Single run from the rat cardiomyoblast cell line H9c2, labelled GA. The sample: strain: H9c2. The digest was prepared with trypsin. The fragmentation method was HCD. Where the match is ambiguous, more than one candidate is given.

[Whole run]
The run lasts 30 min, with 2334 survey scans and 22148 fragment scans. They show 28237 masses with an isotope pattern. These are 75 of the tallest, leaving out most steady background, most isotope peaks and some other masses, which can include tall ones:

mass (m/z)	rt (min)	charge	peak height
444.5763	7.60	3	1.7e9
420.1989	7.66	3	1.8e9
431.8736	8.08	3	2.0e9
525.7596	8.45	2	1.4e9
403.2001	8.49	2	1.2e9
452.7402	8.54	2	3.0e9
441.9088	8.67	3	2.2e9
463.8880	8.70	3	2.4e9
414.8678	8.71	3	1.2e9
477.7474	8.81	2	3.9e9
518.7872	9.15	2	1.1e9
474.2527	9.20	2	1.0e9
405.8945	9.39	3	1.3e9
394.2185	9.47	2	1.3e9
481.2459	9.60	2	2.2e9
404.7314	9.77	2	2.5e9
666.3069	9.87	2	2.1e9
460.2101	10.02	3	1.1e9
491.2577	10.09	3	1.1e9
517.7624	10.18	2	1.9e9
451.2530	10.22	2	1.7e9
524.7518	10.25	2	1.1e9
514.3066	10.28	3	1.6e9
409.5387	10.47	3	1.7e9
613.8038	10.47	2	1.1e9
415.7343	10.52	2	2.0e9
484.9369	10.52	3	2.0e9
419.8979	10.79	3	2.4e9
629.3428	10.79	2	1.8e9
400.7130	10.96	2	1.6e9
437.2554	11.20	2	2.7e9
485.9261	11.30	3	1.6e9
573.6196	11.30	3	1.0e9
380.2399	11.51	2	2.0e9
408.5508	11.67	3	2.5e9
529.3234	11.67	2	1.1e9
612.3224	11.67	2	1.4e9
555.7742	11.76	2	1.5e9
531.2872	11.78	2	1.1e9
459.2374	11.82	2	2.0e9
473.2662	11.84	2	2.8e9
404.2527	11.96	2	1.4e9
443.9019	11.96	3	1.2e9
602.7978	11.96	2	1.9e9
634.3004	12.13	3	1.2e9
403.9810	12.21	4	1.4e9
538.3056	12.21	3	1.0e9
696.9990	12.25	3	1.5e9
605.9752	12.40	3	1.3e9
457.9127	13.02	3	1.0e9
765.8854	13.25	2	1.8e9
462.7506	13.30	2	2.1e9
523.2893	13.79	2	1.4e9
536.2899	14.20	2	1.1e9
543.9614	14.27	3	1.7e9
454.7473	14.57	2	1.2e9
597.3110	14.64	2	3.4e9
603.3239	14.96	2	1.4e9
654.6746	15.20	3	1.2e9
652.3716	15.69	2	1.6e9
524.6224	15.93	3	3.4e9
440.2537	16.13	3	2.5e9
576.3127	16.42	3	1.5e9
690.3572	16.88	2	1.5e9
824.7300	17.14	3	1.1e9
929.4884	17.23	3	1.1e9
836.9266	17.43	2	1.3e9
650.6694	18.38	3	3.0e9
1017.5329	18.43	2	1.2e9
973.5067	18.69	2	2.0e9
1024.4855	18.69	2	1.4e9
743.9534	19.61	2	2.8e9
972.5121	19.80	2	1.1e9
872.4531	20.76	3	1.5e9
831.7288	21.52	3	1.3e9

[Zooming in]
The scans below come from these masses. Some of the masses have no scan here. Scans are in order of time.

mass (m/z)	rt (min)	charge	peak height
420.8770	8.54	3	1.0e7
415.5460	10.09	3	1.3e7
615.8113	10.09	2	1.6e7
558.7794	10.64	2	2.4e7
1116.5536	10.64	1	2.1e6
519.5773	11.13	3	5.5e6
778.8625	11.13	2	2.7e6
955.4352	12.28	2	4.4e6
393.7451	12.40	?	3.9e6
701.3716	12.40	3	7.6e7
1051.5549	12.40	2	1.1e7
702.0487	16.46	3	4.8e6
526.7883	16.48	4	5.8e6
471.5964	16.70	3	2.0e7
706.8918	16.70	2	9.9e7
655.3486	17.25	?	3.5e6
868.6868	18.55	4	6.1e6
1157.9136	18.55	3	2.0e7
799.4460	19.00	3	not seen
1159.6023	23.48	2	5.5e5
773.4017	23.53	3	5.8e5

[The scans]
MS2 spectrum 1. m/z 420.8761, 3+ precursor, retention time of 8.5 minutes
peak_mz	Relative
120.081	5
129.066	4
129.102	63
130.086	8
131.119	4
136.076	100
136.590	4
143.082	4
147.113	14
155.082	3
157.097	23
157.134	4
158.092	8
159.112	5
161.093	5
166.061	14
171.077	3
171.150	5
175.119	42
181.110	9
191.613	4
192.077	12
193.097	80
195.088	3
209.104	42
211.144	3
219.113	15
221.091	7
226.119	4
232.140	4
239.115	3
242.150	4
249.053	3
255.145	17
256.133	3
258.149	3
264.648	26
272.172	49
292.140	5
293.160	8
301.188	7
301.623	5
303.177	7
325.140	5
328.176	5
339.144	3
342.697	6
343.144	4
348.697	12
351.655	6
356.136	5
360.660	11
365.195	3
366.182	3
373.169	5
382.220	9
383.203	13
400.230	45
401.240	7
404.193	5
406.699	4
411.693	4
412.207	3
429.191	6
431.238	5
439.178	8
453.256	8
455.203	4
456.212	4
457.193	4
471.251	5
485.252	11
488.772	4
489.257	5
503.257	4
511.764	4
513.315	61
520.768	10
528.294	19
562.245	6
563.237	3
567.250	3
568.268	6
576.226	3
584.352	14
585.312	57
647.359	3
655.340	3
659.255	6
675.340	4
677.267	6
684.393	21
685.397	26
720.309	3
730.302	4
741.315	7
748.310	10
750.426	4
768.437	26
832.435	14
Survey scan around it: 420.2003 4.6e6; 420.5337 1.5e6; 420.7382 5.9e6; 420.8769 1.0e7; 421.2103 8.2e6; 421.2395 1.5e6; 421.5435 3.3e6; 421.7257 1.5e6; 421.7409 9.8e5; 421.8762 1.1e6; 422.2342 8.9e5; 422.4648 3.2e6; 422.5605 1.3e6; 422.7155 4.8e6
Putative peptide: GYAHM[+15.9949]TAIQPR (firm)
Assignments:
y(1) +R	175.12
y(2) +P	272.17
y(2)(2+)	136.59
y(3) +Q	400.23
y(4) +I	513.32
y(5) +A	584.35
y(6) +T	685.40
y(7) +M[+15.9949]	832.44
y(8)(2+) +H	485.25
y(9)(2+) +A	520.77
b(2) +GY	221.09
b(4) +AH	429.19
b(5) +M[+15.9949]	576.23
b(6) +T	677.27
b(6)(2+)	339.14
b(7) +A	748.31
y(1)-NH3	158.09
y(2)-NH3	255.15
y(3)-H2O	382.22
y(3)-NH3	383.20
y(7)-CH4SO	768.44
y(9)-CH4SO(2+)	488.77
y(9)-H2O(2+)	511.76
b(6)-H2O	659.26
b(7)-H2O	730.30
a(2)	193.10
internal AH-CO	181.11
internal AH	209.10
internal QP	226.12
internal IQ	242.15
imm Y	136.08

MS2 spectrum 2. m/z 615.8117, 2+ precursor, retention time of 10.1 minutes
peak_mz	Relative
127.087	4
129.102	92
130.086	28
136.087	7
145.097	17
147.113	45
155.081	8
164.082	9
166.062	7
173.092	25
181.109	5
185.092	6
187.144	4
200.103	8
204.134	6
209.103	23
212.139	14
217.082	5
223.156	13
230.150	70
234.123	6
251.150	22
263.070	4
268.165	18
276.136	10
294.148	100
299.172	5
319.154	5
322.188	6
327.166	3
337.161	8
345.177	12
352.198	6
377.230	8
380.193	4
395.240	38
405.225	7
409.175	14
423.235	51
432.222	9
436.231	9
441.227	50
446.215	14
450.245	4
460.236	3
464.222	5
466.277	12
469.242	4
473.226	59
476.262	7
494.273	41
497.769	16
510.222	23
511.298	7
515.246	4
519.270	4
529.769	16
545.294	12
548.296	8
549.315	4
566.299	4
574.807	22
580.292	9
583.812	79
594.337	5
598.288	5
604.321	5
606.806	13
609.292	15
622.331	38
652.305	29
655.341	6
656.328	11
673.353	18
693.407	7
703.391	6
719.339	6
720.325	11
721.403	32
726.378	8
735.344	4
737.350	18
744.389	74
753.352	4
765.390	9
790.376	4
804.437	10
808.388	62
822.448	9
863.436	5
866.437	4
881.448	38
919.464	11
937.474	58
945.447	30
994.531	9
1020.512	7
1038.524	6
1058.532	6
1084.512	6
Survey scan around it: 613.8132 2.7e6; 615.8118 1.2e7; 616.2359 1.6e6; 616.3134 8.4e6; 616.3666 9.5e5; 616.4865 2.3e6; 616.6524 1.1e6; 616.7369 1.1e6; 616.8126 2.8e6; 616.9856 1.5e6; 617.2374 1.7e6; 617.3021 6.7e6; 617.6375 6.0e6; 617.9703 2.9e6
Putative peptide: ATLHAQVTDM[+15.9949]K (firm)
Assignments:
y(1) +K	147.11
y(2) +M[+15.9949]	294.15
y(3) +D	409.18
y(4) +T	510.22
y(5) +V	609.29
y(6) +Q	737.35
y(7) +A	808.39
y(8) +H	945.45
y(8)(2+)	473.23
y(9) +L	1058.53
y(9)(2+)	529.77
y(10)(2+) +T	580.29
b(2) +AT	173.09
b(4) +LH	423.24
b(5) +A	494.27
b(6) +Q	622.33
b(7) +V	721.40
b(8) +T	822.45
b(9) +D	937.47
b(9)(2+)	469.24
b(10) +M[+15.9949]	1084.51
y(1)-H2O	129.10
y(1)-NH3	130.09
y(2)-CH4SO	230.15
y(2)-H2O	276.14
y(3)-CH4SO	345.18
y(5)-CH4SO	545.29
y(6)-CH4SO	673.35
y(6)-H2O	719.34
y(6)-NH3	720.33
y(7)-CH4SO	744.39
y(7)-H2O	790.38
y(8)-CH4SO	881.45
y(8)-CH4SO(2+)	441.23
y(8)-H2O(2+)	464.22
y(9)-CH4SO	994.53
y(9)-CH4SO(2+)	497.77
y(10)-CH4SO(2+)	548.30
b(2)-H2O	155.08
b(3)-H2O	268.17
b(4)-H2O	405.23
b(5)-H2O	476.26
b(6)-H2O	604.32
b(7)-H2O	703.39
b(7)-H2O(2+)	352.20
b(8)-H2O	804.44
b(9)-H2O	919.46
b(9)-H2O(2+)	460.24
b(10)-CH4SO	1020.51
a(2)	145.10
a(4)	395.24
a(5)	466.28
a(6)	594.34
a(7)	693.41
precursor-CH4SO(2+)	583.81
precursor-H2O(2+)	606.81
internal HA-CO	181.11
internal AQ	200.10
internal HA	209.10
internal TD	217.08
internal LH-CO	223.16
internal LH	251.15
internal DM[+15.9949]	263.07
internal AQV	299.17
internal LHA	322.19
internal HAQ	337.16
internal HAQV	436.23
internal LHAQ	450.25

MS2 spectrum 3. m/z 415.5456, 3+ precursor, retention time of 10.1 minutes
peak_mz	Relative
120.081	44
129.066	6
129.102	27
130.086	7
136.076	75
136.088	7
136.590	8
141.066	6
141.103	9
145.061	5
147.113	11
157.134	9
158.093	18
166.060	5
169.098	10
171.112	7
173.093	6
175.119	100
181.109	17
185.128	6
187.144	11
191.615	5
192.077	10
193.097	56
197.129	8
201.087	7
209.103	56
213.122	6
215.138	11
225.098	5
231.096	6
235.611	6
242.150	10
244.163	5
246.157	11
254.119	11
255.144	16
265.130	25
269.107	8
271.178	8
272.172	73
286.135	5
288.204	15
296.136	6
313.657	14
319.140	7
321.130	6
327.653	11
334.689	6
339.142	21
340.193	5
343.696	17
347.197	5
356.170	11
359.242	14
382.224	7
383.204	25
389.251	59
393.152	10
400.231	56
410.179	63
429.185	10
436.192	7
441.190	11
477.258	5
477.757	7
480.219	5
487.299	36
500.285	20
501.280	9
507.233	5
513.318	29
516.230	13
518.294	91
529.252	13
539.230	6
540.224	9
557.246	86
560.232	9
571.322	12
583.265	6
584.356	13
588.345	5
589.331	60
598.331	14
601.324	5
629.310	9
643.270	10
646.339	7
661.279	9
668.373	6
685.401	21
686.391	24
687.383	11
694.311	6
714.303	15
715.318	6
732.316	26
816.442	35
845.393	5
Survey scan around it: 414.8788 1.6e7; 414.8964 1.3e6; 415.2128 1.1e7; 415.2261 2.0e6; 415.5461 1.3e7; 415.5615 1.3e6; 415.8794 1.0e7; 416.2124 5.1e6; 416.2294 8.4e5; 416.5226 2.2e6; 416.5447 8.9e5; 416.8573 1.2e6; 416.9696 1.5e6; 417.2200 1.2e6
Against scan 1, the neutral mass is about 15.99 Da lighter. Shared peaks include that scan's b(4), y(1), y(2), y(2)(2+), y(3), y(4), y(5) and y(6). Shifted by that mass, divided by the ion's charge: scan 1's b(5) to 560.23, b(6) to 661.28, b(7) to 732.32, y(7) to 816.44, y(8)(2+) to 477.26.
Putative peptide: GYAHMTAIQPR (firm)
Assignments:
y(1) +R	175.12
y(2) +P	272.17
y(2)(2+)	136.59
y(3) +Q	400.23
y(4) +I	513.32
y(5) +A	584.36
y(6) +T	685.40
y(7) +M	816.44
y(8)(2+) +H	477.26
b(4)	429.19
b(5) +M	560.23
b(6) +T	661.28
b(7) +A	732.32
b(8) +I	845.39
y(1)-NH3	158.09
y(2)-NH3	255.14
y(3)-H2O	382.22
y(3)-NH3	383.20
y(6)-NH3	668.37
y(6)-NH3(2+)	334.69
b(6)-H2O	643.27
b(7)-H2O	714.30
a(2)	193.10
internal AHMT	441.19
imm Y	136.08

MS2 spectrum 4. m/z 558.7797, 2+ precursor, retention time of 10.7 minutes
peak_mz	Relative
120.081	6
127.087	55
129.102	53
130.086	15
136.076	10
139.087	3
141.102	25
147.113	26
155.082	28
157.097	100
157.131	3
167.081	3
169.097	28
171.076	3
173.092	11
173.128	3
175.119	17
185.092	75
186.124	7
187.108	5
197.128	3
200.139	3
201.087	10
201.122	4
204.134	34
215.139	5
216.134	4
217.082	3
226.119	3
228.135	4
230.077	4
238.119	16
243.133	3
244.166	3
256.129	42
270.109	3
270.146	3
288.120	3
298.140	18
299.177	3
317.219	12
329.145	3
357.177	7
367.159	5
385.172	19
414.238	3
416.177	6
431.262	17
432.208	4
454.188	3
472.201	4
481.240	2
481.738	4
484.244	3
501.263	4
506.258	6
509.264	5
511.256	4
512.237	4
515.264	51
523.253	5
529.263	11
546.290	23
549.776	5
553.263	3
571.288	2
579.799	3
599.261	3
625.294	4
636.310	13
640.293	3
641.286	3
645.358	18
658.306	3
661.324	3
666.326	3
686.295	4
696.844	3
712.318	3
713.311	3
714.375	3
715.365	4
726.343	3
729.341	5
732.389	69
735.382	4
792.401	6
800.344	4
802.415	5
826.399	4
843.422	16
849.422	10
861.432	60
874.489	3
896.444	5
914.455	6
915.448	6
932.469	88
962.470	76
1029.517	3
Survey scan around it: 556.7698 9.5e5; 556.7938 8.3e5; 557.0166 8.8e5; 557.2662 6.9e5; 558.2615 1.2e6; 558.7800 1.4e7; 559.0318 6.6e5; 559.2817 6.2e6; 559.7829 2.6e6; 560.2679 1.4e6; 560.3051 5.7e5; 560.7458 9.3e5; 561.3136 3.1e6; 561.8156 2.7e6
Putative peptide: SPAESVDNLGK (firm)
Assignments:
y(1) +K	147.11
y(2) +G	204.13
y(3) +L	317.22
y(4) +N	431.26
y(5) +D	546.29
y(6) +V	645.36
y(7) +S	732.39
y(8) +E	861.43
y(9) +A	932.47
y(10) +P	1029.52
y(10)(2+)	515.26
b(2) +SP	185.09
b(3) +A	256.13
b(4) +E	385.17
b(5) +S	472.20
b(7) +VD	686.30
b(8) +N	800.34
y(1)-H2O	129.10
y(1)-NH3	130.09
y(2)-H2O	186.12
y(2)-NH3	187.11
y(4)-NH3	414.24
y(5)-NH3	529.26
y(7)-H2O	714.38
y(7)-NH3	715.37
y(8)-H2O	843.42
y(9)-H2O	914.46
y(9)-NH3	915.45
y(10)-H2O(2+)	506.26
b(2)-H2O	167.08
b(3)-H2O	238.12
b(4)-H2O	367.16
b(6)-H2O	553.26
a(2)	157.10
a(3)	228.14
a(4)	357.18
a(7)	658.31
precursor-H2O(2+)	549.78
internal PA-CO	141.10
internal PA	169.10
internal AE-CO	173.09
internal AE	201.09
internal ES	217.08
internal DN	230.08
internal AES-H2O	270.11
internal AES	288.12
internal PAE	298.14
internal VDN	329.15
internal SVDN	416.18
internal PAESV	484.24

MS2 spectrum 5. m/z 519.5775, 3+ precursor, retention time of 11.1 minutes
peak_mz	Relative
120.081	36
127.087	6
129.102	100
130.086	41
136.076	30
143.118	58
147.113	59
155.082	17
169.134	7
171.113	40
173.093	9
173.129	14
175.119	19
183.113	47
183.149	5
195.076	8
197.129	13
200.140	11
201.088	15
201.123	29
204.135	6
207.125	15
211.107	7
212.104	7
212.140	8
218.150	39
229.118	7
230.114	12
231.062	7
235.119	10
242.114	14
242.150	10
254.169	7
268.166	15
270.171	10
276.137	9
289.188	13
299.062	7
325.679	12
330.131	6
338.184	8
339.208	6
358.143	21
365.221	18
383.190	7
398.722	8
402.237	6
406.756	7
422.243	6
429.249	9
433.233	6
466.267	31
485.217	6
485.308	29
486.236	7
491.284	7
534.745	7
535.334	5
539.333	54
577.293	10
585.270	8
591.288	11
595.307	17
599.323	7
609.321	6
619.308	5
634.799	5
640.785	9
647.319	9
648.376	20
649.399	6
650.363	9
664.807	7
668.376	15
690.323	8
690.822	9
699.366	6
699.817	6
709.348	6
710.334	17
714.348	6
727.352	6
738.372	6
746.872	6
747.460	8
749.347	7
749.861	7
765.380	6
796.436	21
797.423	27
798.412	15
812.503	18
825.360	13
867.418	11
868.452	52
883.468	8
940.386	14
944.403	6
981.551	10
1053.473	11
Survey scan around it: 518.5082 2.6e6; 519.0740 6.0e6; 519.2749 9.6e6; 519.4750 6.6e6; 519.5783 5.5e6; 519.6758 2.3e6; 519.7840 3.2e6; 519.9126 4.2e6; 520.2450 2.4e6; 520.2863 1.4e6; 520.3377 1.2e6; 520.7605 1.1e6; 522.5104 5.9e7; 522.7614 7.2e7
Putative peptide: EVM[+15.9949]KLDDDETFAK (firm)
Assignments:
y(1) +K	147.11
y(2) +A	218.15
y(3) +F	365.22
y(3)(2+)	183.11
y(4) +T	466.27
y(5) +E	595.31
y(6) +D	710.33
y(7) +D	825.36
y(8) +D	940.39
y(9) +L	1053.47
y(10)(2+) +K	591.29
y(11)(2+) +M[+15.9949]	664.81
y(12)(2+) +V	714.35
b(2) +EV	229.12
y(1)-H2O	129.10
y(1)-NH3	130.09
y(2)-H2O	200.14
y(5)-H2O	577.29
b(2)-H2O	211.11
b(3)-H2O	358.14
b(4)-H2O	486.24
b(5)-H2O	599.32
b(8)-H2O	944.40
a(2)	201.12
imm F	120.08

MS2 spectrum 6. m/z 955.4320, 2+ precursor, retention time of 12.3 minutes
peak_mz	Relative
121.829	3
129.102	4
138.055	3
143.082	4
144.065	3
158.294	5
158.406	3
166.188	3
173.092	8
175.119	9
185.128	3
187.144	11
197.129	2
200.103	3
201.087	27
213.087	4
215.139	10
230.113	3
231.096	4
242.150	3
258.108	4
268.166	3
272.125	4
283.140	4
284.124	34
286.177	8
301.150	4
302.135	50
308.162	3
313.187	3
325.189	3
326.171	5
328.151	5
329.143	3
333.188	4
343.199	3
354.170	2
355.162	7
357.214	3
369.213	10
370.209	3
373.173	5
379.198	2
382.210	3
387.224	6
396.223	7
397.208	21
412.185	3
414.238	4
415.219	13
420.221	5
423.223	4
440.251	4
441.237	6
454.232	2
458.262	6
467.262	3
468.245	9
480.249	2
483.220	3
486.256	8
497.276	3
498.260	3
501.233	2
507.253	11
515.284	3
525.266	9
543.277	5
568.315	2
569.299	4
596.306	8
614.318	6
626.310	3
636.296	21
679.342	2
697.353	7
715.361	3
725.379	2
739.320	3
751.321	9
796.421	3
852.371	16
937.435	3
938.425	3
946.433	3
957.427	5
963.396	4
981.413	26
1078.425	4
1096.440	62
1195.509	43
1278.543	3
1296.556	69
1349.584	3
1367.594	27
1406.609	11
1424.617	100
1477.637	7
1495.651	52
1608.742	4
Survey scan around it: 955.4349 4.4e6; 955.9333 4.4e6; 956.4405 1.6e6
Putative peptide: AETLAGATVDETDESSGTR (firm)
Assignments:
y(1) +R	175.12
y(3) +GT	333.19
y(4) +S	420.22
y(5) +S	507.25
y(6) +E	636.30
y(7) +D	751.32
y(8) +T	852.37
y(9) +E	981.41
y(10) +D	1096.44
y(11) +V	1195.51
y(12) +T	1296.56
y(13) +A	1367.59
y(14) +G	1424.62
y(15) +A	1495.65
y(16) +L	1608.74
b(2) +AE	201.09
b(3) +T	302.14
b(4) +L	415.22
b(5) +A	486.26
b(6) +G	543.28
b(7) +A	614.32
b(8) +T	715.36
y(9)-H2O	963.40
y(10)-H2O	1078.43
y(12)-H2O	1278.54
y(13)-H2O	1349.58
y(14)-H2O	1406.61
y(15)-H2O	1477.64
y(15)-H2O(2+)	739.32
b(3)-H2O	284.12
b(4)-H2O	397.21
b(5)-H2O	468.25
b(6)-H2O	525.27
b(7)-H2O	596.31
b(8)-H2O	697.35
b(9)-H2O	796.42
a(2)	173.09
a(4)	387.22
a(5)	458.26
a(6)	515.28
precursor-H2O(2+)	946.43
internal LA	185.13
internal TL-CO	187.14
internal TL-H2O	197.13
internal AGA	200.10
internal ET-H2O	213.09
internal TL	215.14
internal GAT	230.11
internal ET	231.10
internal LAG	242.15
internal TLA-H2O	268.17
internal TLA	286.18
internal AGAT	301.15
internal LAGA	313.19
internal TLAG	343.20

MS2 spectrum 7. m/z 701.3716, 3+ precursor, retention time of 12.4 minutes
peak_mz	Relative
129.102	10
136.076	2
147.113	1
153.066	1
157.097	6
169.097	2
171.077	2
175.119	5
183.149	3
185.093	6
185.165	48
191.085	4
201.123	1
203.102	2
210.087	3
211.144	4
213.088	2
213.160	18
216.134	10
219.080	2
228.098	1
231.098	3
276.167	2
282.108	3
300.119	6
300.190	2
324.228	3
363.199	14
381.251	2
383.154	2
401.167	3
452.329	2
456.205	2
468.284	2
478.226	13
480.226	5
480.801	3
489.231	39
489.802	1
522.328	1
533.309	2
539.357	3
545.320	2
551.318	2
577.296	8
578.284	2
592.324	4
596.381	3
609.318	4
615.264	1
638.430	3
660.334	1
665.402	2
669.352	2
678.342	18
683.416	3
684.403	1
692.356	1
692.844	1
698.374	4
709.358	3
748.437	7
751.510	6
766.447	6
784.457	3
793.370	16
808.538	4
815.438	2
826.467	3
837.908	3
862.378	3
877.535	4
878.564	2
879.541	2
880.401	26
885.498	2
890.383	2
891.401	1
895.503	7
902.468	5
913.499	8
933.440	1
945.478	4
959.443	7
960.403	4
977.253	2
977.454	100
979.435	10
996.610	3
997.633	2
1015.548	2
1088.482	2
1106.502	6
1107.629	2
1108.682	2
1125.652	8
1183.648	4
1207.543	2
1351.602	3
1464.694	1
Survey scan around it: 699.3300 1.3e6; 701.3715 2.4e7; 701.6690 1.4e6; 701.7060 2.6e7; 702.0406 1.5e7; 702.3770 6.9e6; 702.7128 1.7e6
Putative peptide: VISKPLLGSTEPSDTVDSTR (firm)
Assignments:
y(1) +R	175.12
y(2) +T	276.17
y(3) +S	363.20
y(4) +D	478.23
y(5) +V	577.30
y(6) +T	678.34
y(7) +D	793.37
y(8) +S	880.40
y(9) +P	977.45
y(9)(2+)	489.23
y(10) +E	1106.50
y(11) +T	1207.54
y(13) +GS	1351.60
y(14) +L	1464.69
y(16)(2+) +PL	837.91
y(18)(2+) +SK	945.48
b(2) +VI	213.16
b(3) +S	300.19
b(6) +KPL	638.43
b(7) +L	751.51
b(8) +G	808.54
b(10) +ST	996.61
b(11) +E	1125.65
y(6)-H2O	660.33
y(9)-H2O	959.44
y(9)-H2O(2+)	480.23
y(10)-H2O	1088.48
b(10)-H2O(2+)	489.80
a(2)	185.17
internal PS-CO	157.10
internal PL-CO	183.15
internal PS	185.09
internal IS	201.12
internal TE-CO	203.10
internal PL	211.14
internal TE-H2O	213.09
internal SK	216.13
internal TE	231.10
internal PSD-H2O	282.11
internal PSD	300.12
internal PLL	324.23
internal PLLG	381.25
internal PSDT	401.17
internal PLLGS	468.28
internal PSDTVD	615.26

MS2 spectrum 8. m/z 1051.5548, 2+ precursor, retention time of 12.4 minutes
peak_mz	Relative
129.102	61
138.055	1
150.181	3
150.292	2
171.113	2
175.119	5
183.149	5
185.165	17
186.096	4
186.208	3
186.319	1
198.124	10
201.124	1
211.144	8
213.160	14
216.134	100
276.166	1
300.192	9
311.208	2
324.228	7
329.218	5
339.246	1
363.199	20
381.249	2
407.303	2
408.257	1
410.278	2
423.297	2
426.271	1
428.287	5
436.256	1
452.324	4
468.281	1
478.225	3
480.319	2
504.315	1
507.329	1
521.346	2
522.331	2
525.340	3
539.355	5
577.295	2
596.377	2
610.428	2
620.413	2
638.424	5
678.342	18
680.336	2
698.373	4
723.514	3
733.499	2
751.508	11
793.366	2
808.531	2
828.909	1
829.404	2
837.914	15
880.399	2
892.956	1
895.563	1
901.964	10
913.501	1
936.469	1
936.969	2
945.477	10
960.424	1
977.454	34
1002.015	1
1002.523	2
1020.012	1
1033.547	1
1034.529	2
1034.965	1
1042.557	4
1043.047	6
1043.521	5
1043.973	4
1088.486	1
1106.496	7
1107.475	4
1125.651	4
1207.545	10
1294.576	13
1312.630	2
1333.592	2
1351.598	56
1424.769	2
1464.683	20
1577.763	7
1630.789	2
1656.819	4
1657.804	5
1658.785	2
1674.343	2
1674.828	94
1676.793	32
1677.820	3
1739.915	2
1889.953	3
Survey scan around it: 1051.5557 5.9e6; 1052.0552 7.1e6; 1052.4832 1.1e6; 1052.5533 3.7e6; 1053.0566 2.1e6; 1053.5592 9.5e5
The same neutral mass as scan 7, in a different charge state and at about the same time. The peaks in common include scan 7's y(8), y(9), y(10), y(11), y(13), y(14), y(16)(2+) and y(18)(2+).
Putative peptide: VISKPLLGSTEPSDTVDSTR (firm)
Assignments:
y(1) +R	175.12
y(2) +T	276.17
y(3) +S	363.20
y(4) +D	478.23
y(5) +V	577.30
y(6) +T	678.34
y(7) +D	793.37
y(8) +S	880.40
y(9) +P	977.45
y(10) +E	1106.50
y(11) +T	1207.55
y(12) +S	1294.58
y(13) +G	1351.60
y(14) +L	1464.68
y(15) +L	1577.76
y(16) +P	1674.83
y(16)(2+)	837.91
y(17)(2+) +K	901.96
y(18) +S	1889.95
y(18)(2+)	945.48
y(19)(2+) +I	1002.02
b(2) +VI	213.16
b(3) +S	300.19
b(4) +K	428.29
b(5) +P	525.34
b(6) +L	638.42
b(7) +L	751.51
b(8) +G	808.53
b(9) +S	895.56
b(11) +TE	1125.65
b(14) +PSD	1424.77
b(17) +TVD	1739.92
y(9)-NH3	960.42
y(10)-H2O	1088.49
y(13)-H2O	1333.59
y(16)-H2O	1656.82
y(16)-NH3	1657.80
y(16)-H2O(2+)	828.91
y(16)-NH3(2+)	829.40
y(17)-H2O(2+)	892.96
y(18)-H2O(2+)	936.47
y(18)-NH3(2+)	936.97
b(4)-H2O	410.28
b(5)-H2O	507.33
b(6)-H2O	620.41
b(7)-H2O	733.50
a(2)	185.17
a(6)	610.43
a(7)	723.51
precursor-H2O(2+)	1042.56
precursor-NH3(2+)	1043.05
internal LG	171.11
internal PL-CO	183.15
internal SK-H2O	198.12
internal IS	201.12
internal PL	211.14
internal SK	216.13
internal ISK-H2O	311.21
internal PLL	324.23
internal ISK	329.22
internal PLLG	381.25
internal ISKP	426.27
internal KPLL	452.32
internal PLLGS	468.28
y(19)(2+) 13C	1002.52

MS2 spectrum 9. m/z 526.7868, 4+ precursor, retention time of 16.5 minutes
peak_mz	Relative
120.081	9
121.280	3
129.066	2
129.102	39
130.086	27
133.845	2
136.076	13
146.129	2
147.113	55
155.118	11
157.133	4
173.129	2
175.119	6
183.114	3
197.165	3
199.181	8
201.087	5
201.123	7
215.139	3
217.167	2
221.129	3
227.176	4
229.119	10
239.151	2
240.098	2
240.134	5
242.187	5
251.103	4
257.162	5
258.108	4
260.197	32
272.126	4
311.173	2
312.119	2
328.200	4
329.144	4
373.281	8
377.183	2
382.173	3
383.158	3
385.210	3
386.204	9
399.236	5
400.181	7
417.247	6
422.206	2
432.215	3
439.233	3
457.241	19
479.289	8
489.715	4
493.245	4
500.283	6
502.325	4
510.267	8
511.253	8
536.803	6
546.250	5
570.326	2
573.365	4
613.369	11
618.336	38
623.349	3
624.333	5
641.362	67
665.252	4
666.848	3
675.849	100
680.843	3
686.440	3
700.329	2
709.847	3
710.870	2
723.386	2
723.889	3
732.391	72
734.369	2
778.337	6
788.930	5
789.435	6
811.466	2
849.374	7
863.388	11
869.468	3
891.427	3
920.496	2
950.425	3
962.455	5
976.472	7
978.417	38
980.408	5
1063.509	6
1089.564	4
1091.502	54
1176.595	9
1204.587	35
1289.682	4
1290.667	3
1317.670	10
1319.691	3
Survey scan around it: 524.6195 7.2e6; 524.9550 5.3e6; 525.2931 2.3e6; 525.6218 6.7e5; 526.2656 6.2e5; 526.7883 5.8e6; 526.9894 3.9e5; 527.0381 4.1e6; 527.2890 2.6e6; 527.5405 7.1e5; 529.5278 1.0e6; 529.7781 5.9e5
Putative peptide: KQEAAILDYDRDIAEIIK (firm)
Assignments:
y(1) +K	147.11
y(2) +I	260.20
y(3) +I	373.28
y(4) +E	502.33
y(5) +A	573.37
y(6) +I	686.44
y(8)(2+) +RD	479.29
y(9)(2+) +D	536.80
y(10)(2+) +Y	618.34
y(11)(2+) +D	675.85
y(12)(2+) +L	732.39
y(13)(2+) +I	788.93
b(2) +KQ	257.16
b(3) +E	386.20
b(4) +A	457.24
b(6) +AI	641.36
b(8) +LD	869.47
b(12)(2+)	709.85
y(1)-H2O	129.10
y(1)-NH3	130.09
y(2)-H2O	242.19
y(11)-H2O(2+)	666.85
y(12)-H2O(2+)	723.39
b(2)-H2O	239.15
b(2)-NH3	240.13
b(2)-H2O(2+)	120.08
b(4)-H2O	439.23
b(5)-H2O	510.27
b(5)-NH3	511.25
b(6)-H2O	623.35
b(6)-NH3	624.33
a(6)	613.37
internal IL-CO	199.18
internal EA	201.09
internal LD-CO	201.12
internal IL	227.18
internal LD	229.12
internal QE-H2O	240.10
internal QE	258.11
internal EAA	272.13
internal QEA	329.14
internal EAAI	385.21
internal QEAA	400.18
imm Y	136.08
y(12)-H2O(2+) 13C	723.89
y(13)(2+) 13C	789.44

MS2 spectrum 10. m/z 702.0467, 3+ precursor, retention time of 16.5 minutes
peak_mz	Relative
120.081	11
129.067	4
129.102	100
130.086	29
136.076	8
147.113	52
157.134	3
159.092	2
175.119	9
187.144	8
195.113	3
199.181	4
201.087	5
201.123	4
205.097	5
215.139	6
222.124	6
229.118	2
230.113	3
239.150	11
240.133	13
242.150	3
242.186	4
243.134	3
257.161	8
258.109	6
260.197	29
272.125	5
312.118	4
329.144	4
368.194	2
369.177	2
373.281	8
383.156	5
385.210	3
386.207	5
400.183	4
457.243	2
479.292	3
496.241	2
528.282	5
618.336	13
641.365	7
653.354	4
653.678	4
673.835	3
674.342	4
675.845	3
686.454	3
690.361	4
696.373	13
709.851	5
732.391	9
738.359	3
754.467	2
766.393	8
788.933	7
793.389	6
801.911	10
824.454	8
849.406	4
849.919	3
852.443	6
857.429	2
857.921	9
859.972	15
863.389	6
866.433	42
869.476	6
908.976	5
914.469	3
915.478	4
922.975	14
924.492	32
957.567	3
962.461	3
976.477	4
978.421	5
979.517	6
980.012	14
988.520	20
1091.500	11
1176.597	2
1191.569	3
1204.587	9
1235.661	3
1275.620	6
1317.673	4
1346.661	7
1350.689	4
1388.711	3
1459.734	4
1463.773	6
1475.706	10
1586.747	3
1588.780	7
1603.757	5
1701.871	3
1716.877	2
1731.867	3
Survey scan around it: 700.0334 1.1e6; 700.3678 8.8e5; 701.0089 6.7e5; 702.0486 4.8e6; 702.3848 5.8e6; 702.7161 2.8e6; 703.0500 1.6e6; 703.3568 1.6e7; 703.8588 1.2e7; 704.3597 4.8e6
The same neutral mass as scan 9, at another charge and at about the same time. The peaks in common include scan 9's y(1), y(2), y(3), y(8)(2+), y(10)(2+), y(11)(2+), y(12)(2+) and y(13)(2+).
Putative peptide: KQEAAILDYDRDIAEIIK (firm)
Assignments:
y(1) +K	147.11
y(2) +I	260.20
y(3) +I	373.28
y(3)(2+)	187.14
y(8)	957.57
y(8)(2+)	479.29
y(10) +YD	1235.66
y(10)(2+)	618.34
y(11) +D	1350.69
y(11)(2+)	675.85
y(12) +L	1463.77
y(12)(2+)	732.39
y(13)(2+) +I	788.93
y(14)(2+) +A	824.45
y(15)(2+) +A	859.97
y(16)(2+) +E	924.49
y(17)(2+) +Q	988.52
b(2) +KQ	257.16
b(3) +E	386.21
b(4) +A	457.24
b(5) +A	528.28
b(6) +I	641.37
b(8) +LD	869.48
b(12)(2+)	709.85
b(13)(2+) +I	766.39
b(14)(2+) +A	801.91
b(15) +E	1731.87
b(15)(2+)	866.43
b(16)(2+) +I	922.98
b(17)(2+) +I	979.52
y(1)-H2O	129.10
y(1)-NH3	130.09
y(2)-H2O	242.19
y(16)-H2O(2+)	915.48
y(17)-NH3(2+)	980.01
b(2)-H2O	239.15
b(2)-NH3	240.13
b(2)-H2O(2+)	120.08
b(3)-H2O	368.19
b(3)-NH3	369.18
b(8)-NH3	852.44
b(15)-H2O(2+)	857.43
b(15)-NH3(2+)	857.92
b(16)-NH3(2+)	914.47
precursor-NH3(3+)	696.37
internal EA	201.09
internal LD-CO	201.12
internal EI-CO	215.14
internal LD	229.12
internal QE-CO	230.11
internal EI	243.13
internal QE	258.11
internal EAA	272.13
internal QEA	329.14
internal EAAI	385.21
internal QEAA	400.18
imm Y	136.08

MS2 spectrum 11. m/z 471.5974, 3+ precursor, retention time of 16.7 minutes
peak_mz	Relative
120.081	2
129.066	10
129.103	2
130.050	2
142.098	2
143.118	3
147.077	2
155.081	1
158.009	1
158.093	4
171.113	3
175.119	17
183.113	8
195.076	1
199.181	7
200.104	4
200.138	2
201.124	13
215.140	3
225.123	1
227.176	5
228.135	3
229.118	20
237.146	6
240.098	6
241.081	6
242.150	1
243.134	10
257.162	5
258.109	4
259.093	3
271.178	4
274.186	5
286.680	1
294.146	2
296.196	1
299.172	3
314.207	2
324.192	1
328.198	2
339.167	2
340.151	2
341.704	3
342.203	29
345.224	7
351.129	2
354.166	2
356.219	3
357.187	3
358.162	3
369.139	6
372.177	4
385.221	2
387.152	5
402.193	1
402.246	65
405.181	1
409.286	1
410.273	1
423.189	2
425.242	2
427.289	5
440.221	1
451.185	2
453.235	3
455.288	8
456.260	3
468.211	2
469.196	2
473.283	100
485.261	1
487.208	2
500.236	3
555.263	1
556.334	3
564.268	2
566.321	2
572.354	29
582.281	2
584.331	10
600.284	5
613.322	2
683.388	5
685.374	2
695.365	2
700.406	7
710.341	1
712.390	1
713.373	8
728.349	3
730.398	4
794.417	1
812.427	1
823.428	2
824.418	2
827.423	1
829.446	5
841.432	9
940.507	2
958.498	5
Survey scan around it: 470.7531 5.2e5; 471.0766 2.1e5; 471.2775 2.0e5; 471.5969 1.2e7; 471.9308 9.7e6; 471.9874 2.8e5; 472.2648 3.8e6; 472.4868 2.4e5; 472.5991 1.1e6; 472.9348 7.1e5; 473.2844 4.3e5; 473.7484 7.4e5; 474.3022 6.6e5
Putative peptide: LDLLEEQVAGAVR (firm)
Assignments:
y(1) +R	175.12
y(2) +V	274.19
y(3) +A	345.22
y(4) +G	402.25
y(5) +A	473.28
y(5)(2+)	237.15
y(6) +V	572.35
y(6)(2+)	286.68
y(7) +Q	700.41
y(8) +E	829.45
y(9) +E	958.50
b(2) +LD	229.12
b(3) +L	342.20
b(4) +L	455.29
b(5) +E	584.33
b(6) +E	713.37
b(7) +Q	841.43
b(8) +V	940.51
y(1)-NH3	158.09
y(2)-NH3	257.16
y(3)-NH3	328.20
y(4)-NH3	385.22
y(5)-NH3	456.26
y(7)-NH3	683.39
y(8)-NH3	812.43
b(3)-H2O	324.19
b(5)-H2O	566.32
b(6)-H2O	695.37
b(7)-H2O	823.43
a(2)	201.12
a(3)	314.21
a(4)	427.29
a(5)	556.33
a(6)	685.37
internal AG	129.07
internal VA-CO	143.12
internal VA	171.11
internal LL-CO	199.18
internal AGA	200.10
internal QV-CO	200.14
internal LE-CO	215.14
internal LE-H2O	225.12
internal LL	227.18
internal QV	228.14
internal EQ-H2O	240.10
internal EE-H2O	241.08
internal LE	243.13
internal EQ	258.11
internal EE	259.09
internal QVA	299.17
internal LEE-H2O	354.17
internal LLE	356.22
internal EEQ-H2O	369.14
internal LEE	372.18
internal EEQ	387.15
internal LLEE	485.26
internal LEEQ	500.24

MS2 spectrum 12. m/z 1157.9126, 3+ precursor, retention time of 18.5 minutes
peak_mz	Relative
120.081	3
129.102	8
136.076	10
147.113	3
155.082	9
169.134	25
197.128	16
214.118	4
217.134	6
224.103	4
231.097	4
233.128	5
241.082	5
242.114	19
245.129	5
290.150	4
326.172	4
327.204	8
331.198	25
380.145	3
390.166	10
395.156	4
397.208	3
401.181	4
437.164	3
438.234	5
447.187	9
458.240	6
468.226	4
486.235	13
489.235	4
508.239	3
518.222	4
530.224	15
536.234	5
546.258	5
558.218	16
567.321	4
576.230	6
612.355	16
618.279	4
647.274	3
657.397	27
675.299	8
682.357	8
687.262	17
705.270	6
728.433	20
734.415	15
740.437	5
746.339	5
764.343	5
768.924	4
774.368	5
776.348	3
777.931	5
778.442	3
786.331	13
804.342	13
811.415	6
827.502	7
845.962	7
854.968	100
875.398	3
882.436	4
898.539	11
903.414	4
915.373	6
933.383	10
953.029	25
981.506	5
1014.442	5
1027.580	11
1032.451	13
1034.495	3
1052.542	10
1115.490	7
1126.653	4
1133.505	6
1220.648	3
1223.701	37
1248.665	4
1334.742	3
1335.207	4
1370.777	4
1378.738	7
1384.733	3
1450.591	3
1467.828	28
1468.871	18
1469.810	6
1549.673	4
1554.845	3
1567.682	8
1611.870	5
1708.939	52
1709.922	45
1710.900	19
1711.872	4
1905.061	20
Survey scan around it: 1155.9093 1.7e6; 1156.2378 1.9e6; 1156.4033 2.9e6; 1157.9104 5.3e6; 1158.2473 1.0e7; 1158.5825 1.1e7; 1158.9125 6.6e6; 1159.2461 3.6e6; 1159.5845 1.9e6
Putative peptide: EEGPYEVEVTYDGVPVPGSPFPVEAVAPTKPSK (firm)
Assignments:
y(1) +K	147.11
y(3) +PS	331.20
y(6) +PTK	657.40
y(7) +A	728.43
y(8) +V	827.50
y(9) +A	898.54
y(10) +E	1027.58
y(11) +V	1126.65
y(12) +P	1223.70
y(12)(2+)	612.36
y(13) +F	1370.78
y(14) +P	1467.83
y(14)(2+)	734.42
y(15) +S	1554.85
y(15)(2+)	777.93
y(16) +G	1611.87
y(17) +P	1708.94
y(17)(2+)	854.97
y(19) +PV	1905.06
y(19)(2+)	953.03
y(24)(2+)	1220.65
b(5)	576.23
b(6) +E	705.27
b(7) +V	804.34
b(8) +E	933.38
b(9) +V	1032.45
b(10) +T	1133.51
b(14)	1567.68
y(1)-H2O	129.10
y(15)-H2O(2+)	768.92
y(17)-H2O(2+)	845.96
b(2)-H2O	241.08
b(4)-H2O	395.16
b(5)-H2O	558.22
b(6)-H2O	687.26
b(7)-H2O	786.33
b(8)-H2O	915.37
b(9)-H2O	1014.44
b(10)-H2O	1115.49
b(13)-H2O	1450.59
b(14)-H2O	1549.67
a(2)	231.10
a(7)	776.35
internal GP	155.08
internal VP-CO	169.13
internal VP	197.13
internal PF-CO	217.13
internal PGS-H2O	224.10
internal PGS	242.11
internal PF	245.13
internal PVE	326.17
internal PTK	327.20
internal TYD	380.15
internal PYE	390.17
internal PVEA	397.21
internal TYDG	437.16
internal PVPGS	438.23
internal EGPY	447.19
internal PGSPF	486.24
internal PYEV	489.24
internal PYEVE	618.28
imm F	120.08
imm Y	136.08

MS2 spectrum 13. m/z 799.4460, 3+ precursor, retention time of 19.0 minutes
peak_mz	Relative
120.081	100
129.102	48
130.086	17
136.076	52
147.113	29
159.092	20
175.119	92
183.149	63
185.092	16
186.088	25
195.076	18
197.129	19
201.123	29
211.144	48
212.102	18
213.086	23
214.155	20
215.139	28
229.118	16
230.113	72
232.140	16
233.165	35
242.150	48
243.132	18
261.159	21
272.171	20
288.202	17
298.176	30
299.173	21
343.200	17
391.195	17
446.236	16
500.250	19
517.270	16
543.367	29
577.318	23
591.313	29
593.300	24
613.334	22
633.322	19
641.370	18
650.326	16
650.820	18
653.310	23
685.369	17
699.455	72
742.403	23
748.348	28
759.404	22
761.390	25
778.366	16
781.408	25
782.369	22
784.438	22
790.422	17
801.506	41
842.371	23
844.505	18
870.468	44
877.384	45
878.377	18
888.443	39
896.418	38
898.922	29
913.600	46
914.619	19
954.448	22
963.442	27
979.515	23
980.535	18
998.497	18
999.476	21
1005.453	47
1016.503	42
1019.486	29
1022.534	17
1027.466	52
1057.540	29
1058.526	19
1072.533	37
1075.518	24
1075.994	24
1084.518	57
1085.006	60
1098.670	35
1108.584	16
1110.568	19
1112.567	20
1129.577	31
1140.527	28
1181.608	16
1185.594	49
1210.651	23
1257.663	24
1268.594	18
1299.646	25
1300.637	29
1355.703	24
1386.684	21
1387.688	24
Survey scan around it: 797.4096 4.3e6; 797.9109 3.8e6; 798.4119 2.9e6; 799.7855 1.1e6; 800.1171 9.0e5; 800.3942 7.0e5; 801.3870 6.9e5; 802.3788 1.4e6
Putative peptide: IFSSLHVSGEQLGQLTGVAAILR (firm)
Assignments:
y(1) +R	175.12
y(2) +L	288.20
y(5) +AAI	543.37
y(7) +GV	699.46
y(9) +LT	913.60
y(11) +GQ	1098.67
b(2) +IF	261.16
b(6)	685.37
b(7) +V	784.44
b(10) +SGE	1057.54
b(11) +Q	1185.59
b(11)(2+)	593.30
b(13) +LG	1355.70
b(15)-NH3(2+)	790.42
a(2)	233.17
internal VAA	242.15
internal QLG	299.17
internal QLT	343.20
imm F	120.08

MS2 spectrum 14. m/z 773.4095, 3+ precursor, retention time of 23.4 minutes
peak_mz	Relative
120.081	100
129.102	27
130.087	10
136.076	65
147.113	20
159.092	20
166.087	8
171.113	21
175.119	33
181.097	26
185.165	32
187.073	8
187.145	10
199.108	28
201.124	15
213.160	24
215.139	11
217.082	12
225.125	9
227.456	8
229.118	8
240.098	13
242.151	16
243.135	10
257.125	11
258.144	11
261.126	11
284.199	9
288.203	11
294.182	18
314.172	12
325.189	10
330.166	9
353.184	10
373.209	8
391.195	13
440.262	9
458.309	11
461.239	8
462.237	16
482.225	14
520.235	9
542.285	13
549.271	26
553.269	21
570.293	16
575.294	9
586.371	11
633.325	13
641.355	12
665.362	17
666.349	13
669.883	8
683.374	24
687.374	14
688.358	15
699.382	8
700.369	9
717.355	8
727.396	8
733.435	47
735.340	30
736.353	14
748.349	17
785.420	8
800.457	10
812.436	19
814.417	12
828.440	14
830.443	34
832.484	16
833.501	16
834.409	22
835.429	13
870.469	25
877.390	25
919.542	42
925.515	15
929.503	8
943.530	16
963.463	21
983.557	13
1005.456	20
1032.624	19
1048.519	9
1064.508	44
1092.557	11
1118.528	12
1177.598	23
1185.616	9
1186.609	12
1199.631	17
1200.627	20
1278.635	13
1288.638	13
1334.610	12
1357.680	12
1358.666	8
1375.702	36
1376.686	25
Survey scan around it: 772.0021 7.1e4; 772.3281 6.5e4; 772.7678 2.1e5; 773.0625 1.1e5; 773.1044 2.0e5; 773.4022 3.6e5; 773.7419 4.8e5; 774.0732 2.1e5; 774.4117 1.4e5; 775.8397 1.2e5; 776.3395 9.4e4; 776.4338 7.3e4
Putative peptide: QQIEALFLPTITEVWSWEK (firm)
Assignments:
y(1) +K	147.11
y(3) +WE	462.24
y(4) +S	549.27
y(5) +W	735.34
y(6) +V	834.41
y(7) +E	963.46
y(7)(2+)	482.23
y(8) +T	1064.51
y(9) +I	1177.60
y(10) +T	1278.64
y(11) +P	1375.70
y(11)(2+)	688.36
b(2) +QQ	257.13
b(5) +IEA	570.29
b(6) +L	683.37
b(7) +F	830.44
b(8) +L	943.53
y(1)-H2O	129.10
y(1)-NH3	130.09
y(2)-H2O	258.14
y(11)-H2O	1357.68
y(11)-NH3	1358.67
b(2)-NH3	240.10
b(3)-NH3	353.18
b(5)-NH3	553.27
b(6)-H2O	665.36
b(6)-NH3	666.35
b(7)-H2O	812.44
b(8)-H2O	925.52
internal IEA	314.17
internal TEV	330.17
internal EALF	461.24
internal PTITE	542.29
internal PTITEV	641.36
imm F	120.08
imm W	159.09
Likely also present: IRELETQISELQEDLESER (3+), giving y(1) 175.12, y(3) 391.20, y(4) 520.24, y(5) 633.33, y(6) 748.35, b(7) 870.47, y(7) 877.39, b(8) 983.56, y(8) 1005.46, b(10) 1199.63, y(11) 1334.61

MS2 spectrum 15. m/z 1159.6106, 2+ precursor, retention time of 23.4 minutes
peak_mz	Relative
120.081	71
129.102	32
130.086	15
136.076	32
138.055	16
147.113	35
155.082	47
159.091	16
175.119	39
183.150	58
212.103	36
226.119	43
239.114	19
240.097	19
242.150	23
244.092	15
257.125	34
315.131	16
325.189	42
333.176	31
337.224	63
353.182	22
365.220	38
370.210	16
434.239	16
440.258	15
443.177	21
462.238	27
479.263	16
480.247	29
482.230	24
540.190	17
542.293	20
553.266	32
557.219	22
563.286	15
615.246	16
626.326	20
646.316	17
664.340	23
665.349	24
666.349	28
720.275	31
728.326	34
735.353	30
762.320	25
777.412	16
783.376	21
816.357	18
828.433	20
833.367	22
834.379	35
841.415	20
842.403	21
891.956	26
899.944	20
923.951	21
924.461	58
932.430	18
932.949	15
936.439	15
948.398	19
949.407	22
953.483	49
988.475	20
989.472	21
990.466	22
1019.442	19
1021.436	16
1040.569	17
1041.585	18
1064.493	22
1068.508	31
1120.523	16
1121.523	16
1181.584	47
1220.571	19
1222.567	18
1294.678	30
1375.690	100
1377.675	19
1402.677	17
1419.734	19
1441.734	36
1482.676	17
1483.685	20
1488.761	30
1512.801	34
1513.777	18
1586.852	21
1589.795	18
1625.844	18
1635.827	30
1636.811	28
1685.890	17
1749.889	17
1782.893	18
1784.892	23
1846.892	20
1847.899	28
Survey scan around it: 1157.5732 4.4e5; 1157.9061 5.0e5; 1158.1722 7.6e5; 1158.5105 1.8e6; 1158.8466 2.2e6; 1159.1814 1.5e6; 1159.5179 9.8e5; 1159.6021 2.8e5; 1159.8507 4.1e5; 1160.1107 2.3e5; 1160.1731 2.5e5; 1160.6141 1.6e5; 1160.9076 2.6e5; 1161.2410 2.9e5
Same neutral mass as scan 14, at another charge and at about the same time. The peaks in common include that scan's b(2), y(1), y(3), y(5), y(8) and y(11).
Putative peptide: QQIEALFLPTITEVWSWEK (firm)
Assignments:
y(1) +K	147.11
y(3) +WE	462.24
y(5) +WS	735.35
y(8) +TEV	1064.49
y(11) +PTI	1375.69
y(12) +L	1488.76
y(13) +F	1635.83
b(2) +QQ	257.13
b(3) +I	370.21
b(9)	1040.57
y(1)-H2O	129.10
y(1)-NH3	130.09
b(2)-H2O	239.11
b(2)-NH3	240.10
b(3)-NH3	353.18
b(4)-NH3	482.23
b(5)-NH3	553.27
b(6)-H2O	665.35
b(6)-NH3	666.35
imm F	120.08
imm W	159.09
Likely also present: FAPQFSGYQQQDSQELLAFILDGLHEDLNR (3+), giving y(1) 175.12, y(5) 646.32, y(6) 783.38, y(8) 953.48, y(9) 1068.51, y(10) 1181.58, y(11) 1294.68

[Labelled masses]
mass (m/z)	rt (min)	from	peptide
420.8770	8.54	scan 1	GYAHM[+15.9949]TAIQPR
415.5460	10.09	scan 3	GYAHMTAIQPR
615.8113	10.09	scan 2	ATLHAQVTDM[+15.9949]K
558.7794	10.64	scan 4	SPAESVDNLGK
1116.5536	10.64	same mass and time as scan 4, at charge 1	SPAESVDNLGK
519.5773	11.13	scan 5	EVM[+15.9949]KLDDDETFAK
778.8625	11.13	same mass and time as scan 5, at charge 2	EVM[+15.9949]KLDDDETFAK
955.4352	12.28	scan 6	AETLAGATVDETDESSGTR
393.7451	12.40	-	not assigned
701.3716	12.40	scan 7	VISKPLLGSTEPSDTVDSTR
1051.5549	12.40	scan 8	VISKPLLGSTEPSDTVDSTR
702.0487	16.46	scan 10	KQEAAILDYDRDIAEIIK
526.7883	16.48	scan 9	KQEAAILDYDRDIAEIIK
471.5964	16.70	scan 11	LDLLEEQVAGAVR
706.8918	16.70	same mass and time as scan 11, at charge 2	LDLLEEQVAGAVR
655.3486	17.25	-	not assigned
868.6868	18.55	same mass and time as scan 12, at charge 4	EEGPYEVEVTYDGVPVPGSPFPVEAVAPTKPSK
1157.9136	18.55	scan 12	EEGPYEVEVTYDGVPVPGSPFPVEAVAPTKPSK
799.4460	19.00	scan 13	IFSSLHVSGEQLGQLTGVAAILR
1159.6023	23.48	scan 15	QQIEALFLPTITEVWSWEK
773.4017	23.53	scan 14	QQIEALFLPTITEVWSWEK